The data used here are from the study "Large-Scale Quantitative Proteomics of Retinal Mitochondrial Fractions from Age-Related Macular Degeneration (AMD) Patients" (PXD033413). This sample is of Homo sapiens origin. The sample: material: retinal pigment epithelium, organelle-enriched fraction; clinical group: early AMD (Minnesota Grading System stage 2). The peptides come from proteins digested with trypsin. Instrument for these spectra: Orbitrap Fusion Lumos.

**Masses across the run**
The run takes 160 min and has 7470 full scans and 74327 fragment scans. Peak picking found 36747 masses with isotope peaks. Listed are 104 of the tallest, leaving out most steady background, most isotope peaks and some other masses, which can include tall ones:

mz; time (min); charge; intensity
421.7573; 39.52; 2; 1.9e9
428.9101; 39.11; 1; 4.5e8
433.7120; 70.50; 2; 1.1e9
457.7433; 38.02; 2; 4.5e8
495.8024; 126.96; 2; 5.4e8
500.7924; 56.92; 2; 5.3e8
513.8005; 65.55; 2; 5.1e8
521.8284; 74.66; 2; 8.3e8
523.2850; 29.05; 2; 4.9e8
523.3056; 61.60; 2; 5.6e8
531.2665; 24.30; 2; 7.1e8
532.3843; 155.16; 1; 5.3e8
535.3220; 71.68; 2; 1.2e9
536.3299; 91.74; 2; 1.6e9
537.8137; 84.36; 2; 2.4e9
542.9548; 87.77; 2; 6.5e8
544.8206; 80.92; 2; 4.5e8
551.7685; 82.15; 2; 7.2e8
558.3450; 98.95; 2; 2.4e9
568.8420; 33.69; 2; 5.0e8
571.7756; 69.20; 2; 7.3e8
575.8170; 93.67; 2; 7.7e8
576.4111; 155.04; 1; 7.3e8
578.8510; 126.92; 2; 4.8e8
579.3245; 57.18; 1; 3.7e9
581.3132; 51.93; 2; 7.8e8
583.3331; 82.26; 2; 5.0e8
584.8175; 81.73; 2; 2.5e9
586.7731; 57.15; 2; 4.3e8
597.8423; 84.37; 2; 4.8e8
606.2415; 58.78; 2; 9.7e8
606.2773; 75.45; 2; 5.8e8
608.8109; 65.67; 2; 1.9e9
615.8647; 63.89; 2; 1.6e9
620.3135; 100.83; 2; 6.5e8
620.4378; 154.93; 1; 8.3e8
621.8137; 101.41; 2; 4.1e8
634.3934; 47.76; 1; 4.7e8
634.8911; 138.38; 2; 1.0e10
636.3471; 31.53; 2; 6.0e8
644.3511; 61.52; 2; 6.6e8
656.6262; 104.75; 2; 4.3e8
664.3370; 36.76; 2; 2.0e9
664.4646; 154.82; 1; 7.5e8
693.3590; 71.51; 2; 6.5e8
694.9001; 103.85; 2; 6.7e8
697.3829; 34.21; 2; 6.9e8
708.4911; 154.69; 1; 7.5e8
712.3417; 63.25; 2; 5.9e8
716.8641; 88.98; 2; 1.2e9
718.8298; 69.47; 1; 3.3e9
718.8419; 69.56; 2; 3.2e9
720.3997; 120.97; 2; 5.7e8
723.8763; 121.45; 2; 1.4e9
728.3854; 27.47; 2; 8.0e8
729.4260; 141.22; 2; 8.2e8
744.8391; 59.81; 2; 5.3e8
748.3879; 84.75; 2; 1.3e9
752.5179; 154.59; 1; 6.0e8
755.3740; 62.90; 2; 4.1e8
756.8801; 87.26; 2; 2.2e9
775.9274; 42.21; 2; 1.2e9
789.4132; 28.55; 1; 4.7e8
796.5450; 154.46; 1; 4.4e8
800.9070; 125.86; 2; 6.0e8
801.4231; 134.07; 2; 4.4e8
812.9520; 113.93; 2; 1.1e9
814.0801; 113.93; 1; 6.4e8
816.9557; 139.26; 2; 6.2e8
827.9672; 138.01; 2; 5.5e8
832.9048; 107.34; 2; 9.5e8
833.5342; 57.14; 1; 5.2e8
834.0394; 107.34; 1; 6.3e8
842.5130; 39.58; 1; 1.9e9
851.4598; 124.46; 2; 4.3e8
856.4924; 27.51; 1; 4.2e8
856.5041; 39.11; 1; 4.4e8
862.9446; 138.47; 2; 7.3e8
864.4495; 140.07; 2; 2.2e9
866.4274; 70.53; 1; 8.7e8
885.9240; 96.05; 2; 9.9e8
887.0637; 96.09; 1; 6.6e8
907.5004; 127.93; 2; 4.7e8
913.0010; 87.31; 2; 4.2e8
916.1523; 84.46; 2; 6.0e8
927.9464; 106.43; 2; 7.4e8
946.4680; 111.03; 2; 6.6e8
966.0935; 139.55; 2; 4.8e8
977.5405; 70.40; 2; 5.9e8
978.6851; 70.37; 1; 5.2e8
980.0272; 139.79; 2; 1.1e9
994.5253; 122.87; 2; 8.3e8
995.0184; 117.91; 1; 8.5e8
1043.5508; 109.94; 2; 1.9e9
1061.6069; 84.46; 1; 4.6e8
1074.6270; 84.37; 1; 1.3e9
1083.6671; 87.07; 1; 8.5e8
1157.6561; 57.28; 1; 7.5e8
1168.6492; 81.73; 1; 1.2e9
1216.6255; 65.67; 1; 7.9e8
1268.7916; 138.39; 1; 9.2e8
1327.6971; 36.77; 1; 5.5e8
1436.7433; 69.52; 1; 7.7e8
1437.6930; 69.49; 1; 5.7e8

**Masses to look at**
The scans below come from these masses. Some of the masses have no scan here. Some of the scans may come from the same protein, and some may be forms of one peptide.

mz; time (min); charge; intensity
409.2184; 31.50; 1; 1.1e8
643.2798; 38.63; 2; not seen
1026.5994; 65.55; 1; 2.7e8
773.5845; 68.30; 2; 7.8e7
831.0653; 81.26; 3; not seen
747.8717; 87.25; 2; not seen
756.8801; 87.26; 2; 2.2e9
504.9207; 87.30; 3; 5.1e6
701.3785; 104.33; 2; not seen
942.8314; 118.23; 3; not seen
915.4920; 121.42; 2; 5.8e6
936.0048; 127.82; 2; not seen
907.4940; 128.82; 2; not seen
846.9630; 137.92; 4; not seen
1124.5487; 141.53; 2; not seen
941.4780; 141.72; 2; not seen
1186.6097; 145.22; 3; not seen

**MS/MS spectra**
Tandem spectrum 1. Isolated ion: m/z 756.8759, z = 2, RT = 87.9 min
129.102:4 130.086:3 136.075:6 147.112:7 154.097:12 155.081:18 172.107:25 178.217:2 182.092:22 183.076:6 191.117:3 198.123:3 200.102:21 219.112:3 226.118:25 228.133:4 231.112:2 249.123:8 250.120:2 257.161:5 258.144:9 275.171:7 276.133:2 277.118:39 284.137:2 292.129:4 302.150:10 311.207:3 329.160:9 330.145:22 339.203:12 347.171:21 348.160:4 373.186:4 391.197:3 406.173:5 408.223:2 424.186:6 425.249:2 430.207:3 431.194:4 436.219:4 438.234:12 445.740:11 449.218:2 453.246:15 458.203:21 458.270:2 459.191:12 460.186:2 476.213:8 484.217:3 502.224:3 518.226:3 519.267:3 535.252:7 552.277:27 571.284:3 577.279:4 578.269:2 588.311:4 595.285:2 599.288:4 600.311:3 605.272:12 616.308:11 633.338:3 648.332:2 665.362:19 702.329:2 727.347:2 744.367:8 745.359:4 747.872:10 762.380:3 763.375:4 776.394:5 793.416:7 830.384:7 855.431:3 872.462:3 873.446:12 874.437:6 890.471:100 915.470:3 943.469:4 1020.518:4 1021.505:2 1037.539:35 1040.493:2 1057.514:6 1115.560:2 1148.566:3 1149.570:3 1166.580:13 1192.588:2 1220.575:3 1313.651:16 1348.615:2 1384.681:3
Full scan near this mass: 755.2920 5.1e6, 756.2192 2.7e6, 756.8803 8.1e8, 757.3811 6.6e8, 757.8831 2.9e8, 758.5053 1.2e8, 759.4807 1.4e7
Marked peaks:
y(7)	890.471
FE internal	277.118
y(8)	1037.539
y(4)	552.277
a(2)	172.107
PQ internal	226.118
b(2)-H2O	182.092
b(3)-NH3	330.145
b(3)	347.171
b(2)	200.102
b(4)-H2O	458.203
y(5)	665.362
y(10)	1313.651
PQIN internal	453.246
y(9)	1166.580
y(3)	438.234
y(7)-NH3	873.446
b(4)-NH3	459.191
b(5)-H2O	605.272
PQI internal	339.203
PQINY internal	616.308
y(7)++	445.740
precursor-H2O++	747.872
b(3)-H2O	329.160
y(2)-NH3	258.144
PQINYQ internal	744.367
b(4)	476.213
FE-CO internal	249.123
b(7)-H2O	830.384
y(6)	793.416
y(1)	147.112
y(2)	275.171
y(4)-NH3	535.252
b(2)-NH3	183.076
b(9)-H2O	1057.514
FEF internal	424.186
Imm-Y	136.075
y(6)-NH3	776.394
y(2)-H2O	257.161
NYQ internal	406.173
YQ internal	292.129
y(8)-NH3	1020.518
FPQ internal	373.186
IN internal	228.133
y(1)-H2O	129.102
b(8)-H2O	943.469
AF internal	219.112
y(8)++	519.267
y(9)-H2O M+1	1149.570
y(1)-NH3	130.086
y(9)-H2O	1148.566
AF-CO internal	191.117
INY internal	391.197
y(11)	1384.681
PQ-CO internal	198.123
b(10)-H2O	1220.575
y(5)-NH3	648.332
b(6)-H2O	702.329
Peptide matches:
1. QAFEFPQINYQK (0.99)
Source protein: Retinoid isomerohydrolase (RPE65, Q16518)

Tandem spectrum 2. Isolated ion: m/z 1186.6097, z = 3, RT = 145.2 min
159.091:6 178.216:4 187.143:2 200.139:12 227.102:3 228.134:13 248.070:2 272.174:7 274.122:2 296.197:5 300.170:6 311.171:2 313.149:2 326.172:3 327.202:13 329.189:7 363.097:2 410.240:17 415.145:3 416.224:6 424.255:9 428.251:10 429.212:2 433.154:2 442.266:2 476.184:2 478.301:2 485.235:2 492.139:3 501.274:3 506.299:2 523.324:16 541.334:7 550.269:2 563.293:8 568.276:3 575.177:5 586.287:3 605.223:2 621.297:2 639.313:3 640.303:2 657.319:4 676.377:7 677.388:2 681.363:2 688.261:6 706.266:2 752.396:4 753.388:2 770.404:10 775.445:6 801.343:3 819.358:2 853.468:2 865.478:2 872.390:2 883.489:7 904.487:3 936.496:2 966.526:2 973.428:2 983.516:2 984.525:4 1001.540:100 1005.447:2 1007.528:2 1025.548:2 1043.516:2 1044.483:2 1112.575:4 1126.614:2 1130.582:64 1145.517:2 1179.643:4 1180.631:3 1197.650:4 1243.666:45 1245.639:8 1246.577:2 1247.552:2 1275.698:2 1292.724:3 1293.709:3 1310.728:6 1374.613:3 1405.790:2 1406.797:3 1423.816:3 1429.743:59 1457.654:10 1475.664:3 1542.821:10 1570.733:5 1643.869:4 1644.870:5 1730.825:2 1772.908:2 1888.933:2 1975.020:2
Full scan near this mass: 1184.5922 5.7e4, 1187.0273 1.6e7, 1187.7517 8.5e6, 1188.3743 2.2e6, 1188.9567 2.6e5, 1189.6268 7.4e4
Marked peaks:
y(9)	1001.540
y(10)	1130.582
y(12)	1429.743
y(11)	1243.666
b(4)-H2O	410.240
b(5)-H2O	523.324
b(3)	327.202
b(2)	228.134
a(2)	200.139
b(4)	428.251
y(13)	1542.821
y(5)	563.293
y(6)	676.377
b(5)	541.334
y(2)	272.174
y(3)	329.189
Imm-W	159.091
IW internal	300.170
b(13)	1310.728
y(4)	416.224
y(7)	775.445
y(14) M+1	1644.870
y(10)-H2O	1112.575
y(14)	1643.869
b(12)-H2O	1179.643
b(12)	1197.650
b(13)-H2O	1292.724
b(14)	1423.816
C(cam)SDE internal	492.139
b(13)-NH3	1293.709
PEV internal	326.172
EP internal	227.102
y(9)++	501.274
b(14)-NH3	1406.797
y(8)	904.487
C(cam)SD internal	363.097
WLE internal	429.212
LC(cam)SD internal	476.184
PNT internal	313.149
PNTTA internal	485.235
y(15)	1772.908
LC(cam) internal	274.122
b(8)	853.468
C(cam)S internal	248.070
b(11)	1126.614
SDET internal	433.154
Peptide matches:
1. NLVTLPNTTATAILC(cam)SDETIWLEPEVLFSGPR (0.99)
Source protein: Retinoid isomerohydrolase (RPE65, Q16518)

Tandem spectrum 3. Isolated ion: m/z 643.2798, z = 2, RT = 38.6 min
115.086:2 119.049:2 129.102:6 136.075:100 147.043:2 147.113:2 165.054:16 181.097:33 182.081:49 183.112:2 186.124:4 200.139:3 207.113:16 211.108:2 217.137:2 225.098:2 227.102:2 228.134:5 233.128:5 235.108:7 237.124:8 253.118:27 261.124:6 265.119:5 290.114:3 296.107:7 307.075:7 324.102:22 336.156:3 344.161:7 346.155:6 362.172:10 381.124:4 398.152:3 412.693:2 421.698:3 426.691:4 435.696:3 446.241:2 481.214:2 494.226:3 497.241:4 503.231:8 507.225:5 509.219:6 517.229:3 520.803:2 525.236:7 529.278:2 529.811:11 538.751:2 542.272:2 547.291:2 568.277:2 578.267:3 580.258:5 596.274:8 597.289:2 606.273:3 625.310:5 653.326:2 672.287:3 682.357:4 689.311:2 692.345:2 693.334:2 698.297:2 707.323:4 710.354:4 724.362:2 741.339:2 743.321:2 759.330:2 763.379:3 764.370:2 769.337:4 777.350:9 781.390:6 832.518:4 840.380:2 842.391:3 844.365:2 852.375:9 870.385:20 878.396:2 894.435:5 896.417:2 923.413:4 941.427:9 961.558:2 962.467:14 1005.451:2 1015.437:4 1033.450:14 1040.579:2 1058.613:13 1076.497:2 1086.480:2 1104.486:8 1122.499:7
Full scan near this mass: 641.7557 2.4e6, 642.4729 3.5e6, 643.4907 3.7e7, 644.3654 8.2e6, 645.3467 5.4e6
Marked peaks:
Imm-Y	136.075
y(1)	182.081
y(2)	253.118
b(2)	324.102
b(7)	870.385
b(8)	1033.450
y(8)	962.467
PYT internal	362.172
y(6)	777.350
b(7)-H2O	852.375
PYTYA internal	596.274
b(9)	1104.486
YT-CO internal	237.124
a(2)	296.107
PYT-H2O internal	344.161
PYTY internal	525.236
y(2)-H2O	235.108
y(9)	1122.499
PY internal	261.124
b(4)	509.219
C(cam)GK internal	346.155
PY-CO internal	233.128
YT internal	265.119
b(6)	769.337
GK internal	186.124
b(3)	381.124
b(7)-H2O++	426.691
b(8)-H2O	1015.437
TYA internal	336.156
b(7)++	435.696
y(4)	517.229
b(5)	606.273
a(7)	842.391
a(8)	1005.451
a(6)	741.339
a(9)	1076.497
GKPY internal	446.241
b(9)-H2O	1086.480
Peptide matches:
1. YC(cam)GKPYTYAY (0.99)
Source protein: Retinoid isomerohydrolase (RPE65, Q16518)

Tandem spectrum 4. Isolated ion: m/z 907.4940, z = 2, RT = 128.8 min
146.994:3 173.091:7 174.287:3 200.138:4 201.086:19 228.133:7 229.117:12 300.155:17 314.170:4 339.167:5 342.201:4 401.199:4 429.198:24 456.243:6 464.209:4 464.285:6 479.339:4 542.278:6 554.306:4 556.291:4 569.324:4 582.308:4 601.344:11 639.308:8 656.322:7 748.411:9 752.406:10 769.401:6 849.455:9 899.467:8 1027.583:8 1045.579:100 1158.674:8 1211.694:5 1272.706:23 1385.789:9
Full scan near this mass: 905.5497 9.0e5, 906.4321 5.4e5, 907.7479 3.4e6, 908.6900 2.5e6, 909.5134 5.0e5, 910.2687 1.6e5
Marked peaks:
y(9)	1045.579
b(4)	429.198
y(11)	1272.706
b(2)	201.086
b(3)	300.155
EV internal	229.117
y(5)	601.344
y(7)	849.455
y(6)	748.411
y(12)	1385.789
y(10)	1158.674
b(6)	656.322
a(2)	173.091
IN internal	228.133
b(5)	542.278
y(4)	464.285
b(7)	769.401
VEIN internal	456.243
VEI internal	342.201
IN-CO internal	200.138
a(4)	401.199
Peptide matches:
1. AEVEINIPVTFHGLFK (0.99)
Source protein: Retinoid isomerohydrolase (RPE65, Q16518)

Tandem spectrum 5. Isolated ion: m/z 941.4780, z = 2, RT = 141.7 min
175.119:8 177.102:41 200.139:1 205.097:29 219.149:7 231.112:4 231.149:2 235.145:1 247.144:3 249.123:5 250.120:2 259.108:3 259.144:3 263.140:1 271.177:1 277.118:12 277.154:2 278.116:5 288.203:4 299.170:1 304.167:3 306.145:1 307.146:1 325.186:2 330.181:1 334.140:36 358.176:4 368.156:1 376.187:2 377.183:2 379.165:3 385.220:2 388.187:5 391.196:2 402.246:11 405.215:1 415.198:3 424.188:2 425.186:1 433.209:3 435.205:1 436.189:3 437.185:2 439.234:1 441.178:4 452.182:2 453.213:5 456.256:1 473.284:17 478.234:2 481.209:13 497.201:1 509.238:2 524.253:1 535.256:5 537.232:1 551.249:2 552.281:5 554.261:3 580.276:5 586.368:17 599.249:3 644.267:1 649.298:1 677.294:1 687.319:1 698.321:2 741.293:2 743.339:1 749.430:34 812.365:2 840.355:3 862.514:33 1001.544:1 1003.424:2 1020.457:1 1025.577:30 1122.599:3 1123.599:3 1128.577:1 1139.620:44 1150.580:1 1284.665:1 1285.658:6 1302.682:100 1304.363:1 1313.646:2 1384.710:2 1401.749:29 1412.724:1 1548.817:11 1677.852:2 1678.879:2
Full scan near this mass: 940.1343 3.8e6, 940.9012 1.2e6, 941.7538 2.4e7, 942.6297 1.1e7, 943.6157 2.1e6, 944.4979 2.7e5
Marked peaks:
y(10)	1302.682
y(9)	1139.620
a(2)	177.102
b(3)	334.140
y(6)	749.430
y(7)	862.514
y(8)	1025.577
b(2)	205.097
y(11)	1401.749
y(4)	473.284
y(5)	586.368
b(4)	481.209
FE internal	277.118
y(12)	1548.817
y(3)	402.246
y(1)	175.119
FV-CO internal	219.149
y(10)-NH3	1285.658
YN internal	278.116
a(4)	453.213
a(5)	552.281
FE-CO internal	249.123
b(5)	580.276
y(2)	288.203
YNY internal	441.178
EFV-H2O internal	358.176
FV internal	247.144
y(9)-NH3 M+1	1123.599
y(9)-NH3	1122.599
b(7)-NH3	840.355
YNYL internal	554.261
FE-H2O internal	259.108
NYL internal	391.196
FEF internal	424.188
YL internal	277.154
EFV internal	376.187
y(3)-NH3	385.220
b(8)-NH3	1003.424
y(13)	1677.852
VYN internal	377.183
YN-CO internal	250.120
a(3)	306.145
LAN internal	299.170
FVYN internal	524.253
y(4)-NH3	456.256
y(2)-NH3	271.177
b(6)	743.339
VY internal	263.140
VY-CO internal	235.145
Peptide matches:
1. GFEFVYNYLYLANLR (0.99)
Source protein: Retinoid isomerohydrolase (RPE65, Q16518)

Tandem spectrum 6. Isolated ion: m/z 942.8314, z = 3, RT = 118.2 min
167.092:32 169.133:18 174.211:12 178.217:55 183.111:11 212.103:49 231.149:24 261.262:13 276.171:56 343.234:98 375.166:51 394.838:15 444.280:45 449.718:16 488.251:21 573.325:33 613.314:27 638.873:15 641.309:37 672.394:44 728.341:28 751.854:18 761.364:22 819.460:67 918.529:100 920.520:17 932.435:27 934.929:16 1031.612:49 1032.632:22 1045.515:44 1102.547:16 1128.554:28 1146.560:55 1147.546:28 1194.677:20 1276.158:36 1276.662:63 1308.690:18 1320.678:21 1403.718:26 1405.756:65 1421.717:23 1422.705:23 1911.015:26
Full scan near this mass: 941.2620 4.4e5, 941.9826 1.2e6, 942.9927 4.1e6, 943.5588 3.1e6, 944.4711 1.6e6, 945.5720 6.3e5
Marked peaks:
y(8)	918.529
y(3)	343.234
y(7)	819.460
y(12)	1405.756
y(22)++ M+1	1276.662
b(2)	276.171
PNY internal	375.166
y(9)	1031.612
PN internal	212.103
y(4)	444.280
y(6)	672.394
y(22)++	1276.158
y(5)	573.325
PSYVH(cam)S internal	728.341
y(17)	1911.015
b(12)-H2O	1403.718
b(12)	1421.717
b(11)	1320.678
PNYI internal	488.251
y(10)	1194.677
Peptide matches:
1. FKPSYVH(cam)SFGLTPNYIVFVETPVK (0.65)
Source protein: Retinoid isomerohydrolase (RPE65, Q16518), if the peptide is right

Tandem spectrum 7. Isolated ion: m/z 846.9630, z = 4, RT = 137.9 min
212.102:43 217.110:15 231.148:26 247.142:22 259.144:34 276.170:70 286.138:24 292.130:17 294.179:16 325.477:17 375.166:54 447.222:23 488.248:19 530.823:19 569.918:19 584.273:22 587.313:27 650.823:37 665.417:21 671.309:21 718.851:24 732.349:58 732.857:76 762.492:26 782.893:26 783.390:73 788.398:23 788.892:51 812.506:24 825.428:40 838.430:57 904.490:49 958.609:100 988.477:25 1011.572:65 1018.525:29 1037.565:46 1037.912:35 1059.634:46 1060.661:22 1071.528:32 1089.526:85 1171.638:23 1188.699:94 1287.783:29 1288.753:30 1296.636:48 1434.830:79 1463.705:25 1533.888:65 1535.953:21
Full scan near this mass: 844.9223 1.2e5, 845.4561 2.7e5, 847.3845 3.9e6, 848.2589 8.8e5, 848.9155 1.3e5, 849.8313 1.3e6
Marked peaks:
y(8)	958.609
y(10)	1188.699
y(12)	1434.830
b(2)	276.170
y(13)	1533.888
PNY internal	375.166
b(2)-NH3	259.144
y(11)	1287.783
y(6)	762.492
b(14)++	788.398
PSYV internal	447.222
PNYI internal	488.248
SFG internal	292.130
y(2)	294.179
Peptide matches:
1. FKPSYVHSFGLTPNYIVFVETPVKINLFK (0.90)
Source protein: Retinoid isomerohydrolase (RPE65, Q16518)

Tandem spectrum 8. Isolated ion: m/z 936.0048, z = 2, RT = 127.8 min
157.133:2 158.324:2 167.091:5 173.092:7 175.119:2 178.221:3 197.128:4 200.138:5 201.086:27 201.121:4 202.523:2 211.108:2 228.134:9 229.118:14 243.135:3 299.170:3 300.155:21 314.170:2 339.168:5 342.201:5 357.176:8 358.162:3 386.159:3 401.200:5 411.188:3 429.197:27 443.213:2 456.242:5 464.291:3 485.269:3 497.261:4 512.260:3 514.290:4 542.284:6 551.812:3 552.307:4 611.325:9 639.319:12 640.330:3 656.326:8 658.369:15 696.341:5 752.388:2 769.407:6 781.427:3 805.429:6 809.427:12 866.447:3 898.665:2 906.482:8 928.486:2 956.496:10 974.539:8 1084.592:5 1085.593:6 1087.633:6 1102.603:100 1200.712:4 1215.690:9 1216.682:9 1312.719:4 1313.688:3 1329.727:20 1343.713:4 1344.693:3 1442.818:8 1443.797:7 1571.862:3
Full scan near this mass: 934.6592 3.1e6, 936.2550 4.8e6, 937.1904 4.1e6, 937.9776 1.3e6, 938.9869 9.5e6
Against scan 4, this peptide measures about 57.02 Da heavier. Recurring here: that scan's b(2), b(3), b(4), b(5), b(6), b(7) and y(4). Shifted by that mass: scan 4's y(5) to 658.369, y(6) to 805.429, y(7) to 906.482, y(9) to 1102.603, y(10) to 1215.690.
Marked peaks:
y(9)	1102.603
b(2)	201.086
b(4)	429.197
b(3)	300.155
y(11)	1329.727
y(5)	658.369
EV internal	229.118
y(10)	1215.690
IN internal	228.134
EIN internal	357.176
b(6)	656.326
y(12)	1442.818
y(7)	906.482
a(2)	173.092
b(7)	769.407
y(9)-NH3	1085.593
y(6)	805.429
b(5)	542.284
IN-CO internal	200.138
y(9)-H2O	1084.592
a(4)	401.200
EIN-H2O internal	339.168
VEI internal	342.201
PVTFH(cam)G internal	696.341
VEIN internal	456.242
a(5)	514.290
VT internal	201.121
PV internal	197.128
y(11)-NH3	1312.719
y(13)	1571.862
b(8)	866.447
y(9)++	551.812
EVE internal	358.162
y(4)	464.291
FH(cam)GL internal	512.260
EI internal	243.135
b(4)-H2O	411.188
b(7)-NH3	752.388
EV-H2O internal	211.108
Peptide matches:
1. AEVEINIPVTFH(cam)GLFK (0.75)
Source protein: Retinoid isomerohydrolase (RPE65, Q16518), if the peptide is right

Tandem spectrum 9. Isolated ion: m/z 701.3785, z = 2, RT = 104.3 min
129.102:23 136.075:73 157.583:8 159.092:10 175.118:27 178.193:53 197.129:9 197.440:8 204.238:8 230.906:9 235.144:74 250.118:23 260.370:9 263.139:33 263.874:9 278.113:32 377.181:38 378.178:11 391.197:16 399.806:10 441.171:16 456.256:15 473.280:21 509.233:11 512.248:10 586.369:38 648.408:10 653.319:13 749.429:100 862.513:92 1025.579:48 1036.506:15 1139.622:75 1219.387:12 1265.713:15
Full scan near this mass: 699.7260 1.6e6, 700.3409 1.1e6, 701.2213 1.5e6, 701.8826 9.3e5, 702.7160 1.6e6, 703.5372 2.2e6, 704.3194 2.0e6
Relative to scan 5, the neutral mass is about 480.20 Da lighter. Recurring here: scan 5's y(1), y(4), y(5), y(6), y(7), y(8) and y(9). Shifted by that mass: that scan's b(6) to 263.139 (b(2) here).
Marked peaks:
y(6)	749.429
y(7)	862.513
y(9)	1139.622
a(2)	235.144
Imm-Y	136.075
y(8)	1025.579
b(3)	377.181
y(5)	586.369
b(2)	263.139
YN internal	278.113
y(1)	175.118
YN-CO internal	250.118
y(4)	473.280
NYL internal	391.197
y(4)-NH3	456.256
b(5)	653.319
Peptide matches:
1. VYNYLYLANLR (0.99)
Source protein: Retinoid isomerohydrolase (RPE65, Q16518)

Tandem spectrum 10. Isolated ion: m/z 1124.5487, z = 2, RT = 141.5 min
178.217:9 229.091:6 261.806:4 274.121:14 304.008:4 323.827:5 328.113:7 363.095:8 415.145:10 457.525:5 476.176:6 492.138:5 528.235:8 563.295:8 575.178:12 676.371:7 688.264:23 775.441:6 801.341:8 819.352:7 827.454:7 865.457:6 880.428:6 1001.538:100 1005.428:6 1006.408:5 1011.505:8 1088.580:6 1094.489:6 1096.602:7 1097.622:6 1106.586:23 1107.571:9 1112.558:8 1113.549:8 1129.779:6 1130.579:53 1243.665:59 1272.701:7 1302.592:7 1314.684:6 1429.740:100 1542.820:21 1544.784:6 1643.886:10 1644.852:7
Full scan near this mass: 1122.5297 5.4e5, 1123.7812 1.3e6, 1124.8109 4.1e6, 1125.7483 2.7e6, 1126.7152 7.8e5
Against scan 2, the neutral mass is about 1309.72 Da lighter. Recurring here: that scan's y(6), y(7), y(9), y(10), y(11), y(12), y(13) and y(14).
Marked peaks:
y(9)	1001.538
y(12)	1429.740
y(11)	1243.665
y(10)	1130.579
b(6)-H2O	688.264
y(13)	1542.820
b(2)	274.121
y(14)	1643.886
b(7)-H2O	801.341
y(10)-NH3	1113.549
y(5)	563.295
y(10)-H2O	1112.558
C(cam)SD internal	363.095
y(6)	676.371
b(7)	819.352
y(7)	775.441
b(4)	476.176
b(8)	1005.428
C(cam)SDE internal	492.138
Peptide matches:
1. LC(cam)SDETIWLEPEVLFSGPR (0.99)
Source protein: Retinoid isomerohydrolase (RPE65, Q16518)

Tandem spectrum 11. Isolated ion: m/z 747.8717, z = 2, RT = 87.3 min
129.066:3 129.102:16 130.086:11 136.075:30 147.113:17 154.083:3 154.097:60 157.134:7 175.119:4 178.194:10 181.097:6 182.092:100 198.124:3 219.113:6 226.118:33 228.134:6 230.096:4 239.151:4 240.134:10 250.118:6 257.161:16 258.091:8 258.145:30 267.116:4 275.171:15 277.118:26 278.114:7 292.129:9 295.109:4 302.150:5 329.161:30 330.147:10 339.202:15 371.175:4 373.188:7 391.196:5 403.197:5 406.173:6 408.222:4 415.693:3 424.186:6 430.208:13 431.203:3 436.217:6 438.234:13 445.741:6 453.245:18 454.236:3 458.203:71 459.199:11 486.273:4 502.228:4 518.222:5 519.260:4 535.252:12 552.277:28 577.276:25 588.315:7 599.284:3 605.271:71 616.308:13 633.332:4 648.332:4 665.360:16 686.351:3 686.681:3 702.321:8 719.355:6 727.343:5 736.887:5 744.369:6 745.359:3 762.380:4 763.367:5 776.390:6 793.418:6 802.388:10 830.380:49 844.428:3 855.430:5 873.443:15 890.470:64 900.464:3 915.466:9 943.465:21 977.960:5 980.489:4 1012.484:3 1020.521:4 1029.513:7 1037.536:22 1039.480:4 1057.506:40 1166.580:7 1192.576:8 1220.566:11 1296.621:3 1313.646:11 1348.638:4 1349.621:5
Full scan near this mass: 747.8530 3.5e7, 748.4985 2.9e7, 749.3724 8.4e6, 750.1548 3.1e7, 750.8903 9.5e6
Marked peaks: -
Peptide matches: none found

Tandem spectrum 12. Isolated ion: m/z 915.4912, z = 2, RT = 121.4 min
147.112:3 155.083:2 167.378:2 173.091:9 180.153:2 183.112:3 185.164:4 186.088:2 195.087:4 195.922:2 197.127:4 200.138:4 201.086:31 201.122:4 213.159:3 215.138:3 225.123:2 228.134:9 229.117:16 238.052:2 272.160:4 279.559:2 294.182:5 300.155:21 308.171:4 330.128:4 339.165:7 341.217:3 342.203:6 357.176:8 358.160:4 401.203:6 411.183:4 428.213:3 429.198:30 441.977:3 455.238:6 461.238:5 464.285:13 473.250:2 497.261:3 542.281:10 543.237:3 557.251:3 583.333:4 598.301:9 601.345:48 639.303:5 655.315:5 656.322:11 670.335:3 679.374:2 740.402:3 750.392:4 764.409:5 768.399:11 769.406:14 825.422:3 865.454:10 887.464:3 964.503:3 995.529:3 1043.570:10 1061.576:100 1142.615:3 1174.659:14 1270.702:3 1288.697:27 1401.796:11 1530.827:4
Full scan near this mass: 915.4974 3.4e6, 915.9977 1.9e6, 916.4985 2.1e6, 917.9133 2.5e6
Marked peaks: -
Peptide matches: no peptide assigned

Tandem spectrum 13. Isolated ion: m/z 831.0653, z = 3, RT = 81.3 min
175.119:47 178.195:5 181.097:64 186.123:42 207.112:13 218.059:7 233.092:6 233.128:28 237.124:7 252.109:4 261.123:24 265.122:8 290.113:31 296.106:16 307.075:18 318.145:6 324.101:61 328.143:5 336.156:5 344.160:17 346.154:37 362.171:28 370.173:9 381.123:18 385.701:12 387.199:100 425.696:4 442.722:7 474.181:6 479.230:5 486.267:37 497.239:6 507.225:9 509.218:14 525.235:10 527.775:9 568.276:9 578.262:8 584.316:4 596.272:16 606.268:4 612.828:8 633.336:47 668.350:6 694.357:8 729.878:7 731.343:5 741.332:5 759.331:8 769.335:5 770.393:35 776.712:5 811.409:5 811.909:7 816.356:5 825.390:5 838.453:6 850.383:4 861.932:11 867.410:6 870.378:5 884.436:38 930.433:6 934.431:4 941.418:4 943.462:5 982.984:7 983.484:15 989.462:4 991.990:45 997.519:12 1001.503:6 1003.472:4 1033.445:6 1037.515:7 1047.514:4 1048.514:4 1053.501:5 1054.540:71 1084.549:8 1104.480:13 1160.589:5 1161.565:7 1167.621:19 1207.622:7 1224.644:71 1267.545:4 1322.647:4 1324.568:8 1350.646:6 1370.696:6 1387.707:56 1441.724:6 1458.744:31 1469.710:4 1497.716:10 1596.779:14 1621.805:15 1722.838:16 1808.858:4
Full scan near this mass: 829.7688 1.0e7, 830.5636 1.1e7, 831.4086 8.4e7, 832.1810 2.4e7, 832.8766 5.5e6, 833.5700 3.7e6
Against scan 3, this peptide measures about 1205.63 Da heavier. The peaks in common include scan 3's b(2), b(3), b(4), b(5), b(6), b(7), b(8) and b(9). Moved by the same mass: scan 3's y(1) to 1387.707 (y(12) here), y(2) to 1458.744 (y(13) here).
Marked peaks:
y(3)	387.199
y(9)	1054.540
y(11)	1224.644
b(2)	324.101
y(12)	1387.707
y(5)	633.336
y(1)	175.119
y(17)++	991.990
GK internal	186.123
y(7)	884.436
C(cam)GK internal	346.154
y(4)	486.267
y(6)	770.393
y(13)	1458.744
PYT internal	362.171
PY-CO internal	233.128
PY internal	261.123
y(10)	1167.621
b(3)	381.123
PYT-H2O internal	344.160
PYTYA internal	596.272
a(2)	296.106
y(17)-NH3++	983.484
y(14)	1621.805
b(4)	509.218
b(9)	1104.480
y(8)	997.519
y(6)++	385.701
y(15)++	861.932
PYTY internal	525.235
y(9)++	527.775
y(3)-NH3	370.173
y(11)++	612.828
y(19)++	1084.549
b(11)	1324.568
y(12)++	694.357
PYTYAY internal	759.331
C(cam)G internal	218.059
y(17)-H2O++	982.984
y(13)++	729.878
y(11)-NH3	1207.622
y(7)++	442.722
y(14)++ M+1	811.909
y(9)-NH3	1037.515
TYA-H2O internal	318.145
y(12)-NH3	1370.696
y(13)-NH3	1441.724
b(8)	1033.445
y(7)-NH3	867.410
precursor-NH3+++	825.390
y(14)++	811.409
b(6)	769.335
b(7)	870.378
TYA internal	336.156
y(20)+++	776.712
y(16)++	943.462
b(17)++	1003.472
y(18)-NH3++	1047.514
b(10)	1267.545
b(5)	606.268
NH internal	252.109
y(10)++	584.316
Peptide matches:
1. YC(cam)GKPYTYAYGLGLNHFVPDR (0.99)
Source protein: Retinoid isomerohydrolase (RPE65, Q16518)

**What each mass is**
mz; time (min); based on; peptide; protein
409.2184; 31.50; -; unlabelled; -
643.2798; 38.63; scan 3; YC(cam)GKPYTYAY; RPE65
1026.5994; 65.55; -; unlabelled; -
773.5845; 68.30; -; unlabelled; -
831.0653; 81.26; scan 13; YC(cam)GKPYTYAYGLGLNHFVPDR; RPE65
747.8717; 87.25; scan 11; unlabelled; -
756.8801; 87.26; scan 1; QAFEFPQINYQK; RPE65
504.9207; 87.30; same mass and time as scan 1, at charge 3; QAFEFPQINYQK; RPE65
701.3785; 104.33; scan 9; VYNYLYLANLR; RPE65
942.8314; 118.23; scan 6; FKPSYVH(cam)SFGLTPNYIVFVETPVK (uncertain); RPE65, if the peptide is right
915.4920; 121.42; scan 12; unlabelled; -
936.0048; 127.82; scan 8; AEVEINIPVTFH(cam)GLFK (uncertain); RPE65, if the peptide is right
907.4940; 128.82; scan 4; AEVEINIPVTFHGLFK; RPE65
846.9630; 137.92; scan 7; FKPSYVHSFGLTPNYIVFVETPVKINLFK; RPE65
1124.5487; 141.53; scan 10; LC(cam)SDETIWLEPEVLFSGPR; RPE65
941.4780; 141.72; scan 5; GFEFVYNYLYLANLR; RPE65
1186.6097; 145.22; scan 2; NLVTLPNTTATAILC(cam)SDETIWLEPEVLFSGPR; RPE65

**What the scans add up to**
- Scans 1, 2, 3, 4, 5, 7, 9, 10 and 13: 9 peptides of Retinoid isomerohydrolase (RPE65, Q16518). These scans cover residues 235-263, 333-347, 382-446 and 516-531 of its 533 residues. Scans 6 and 8 may belong here too.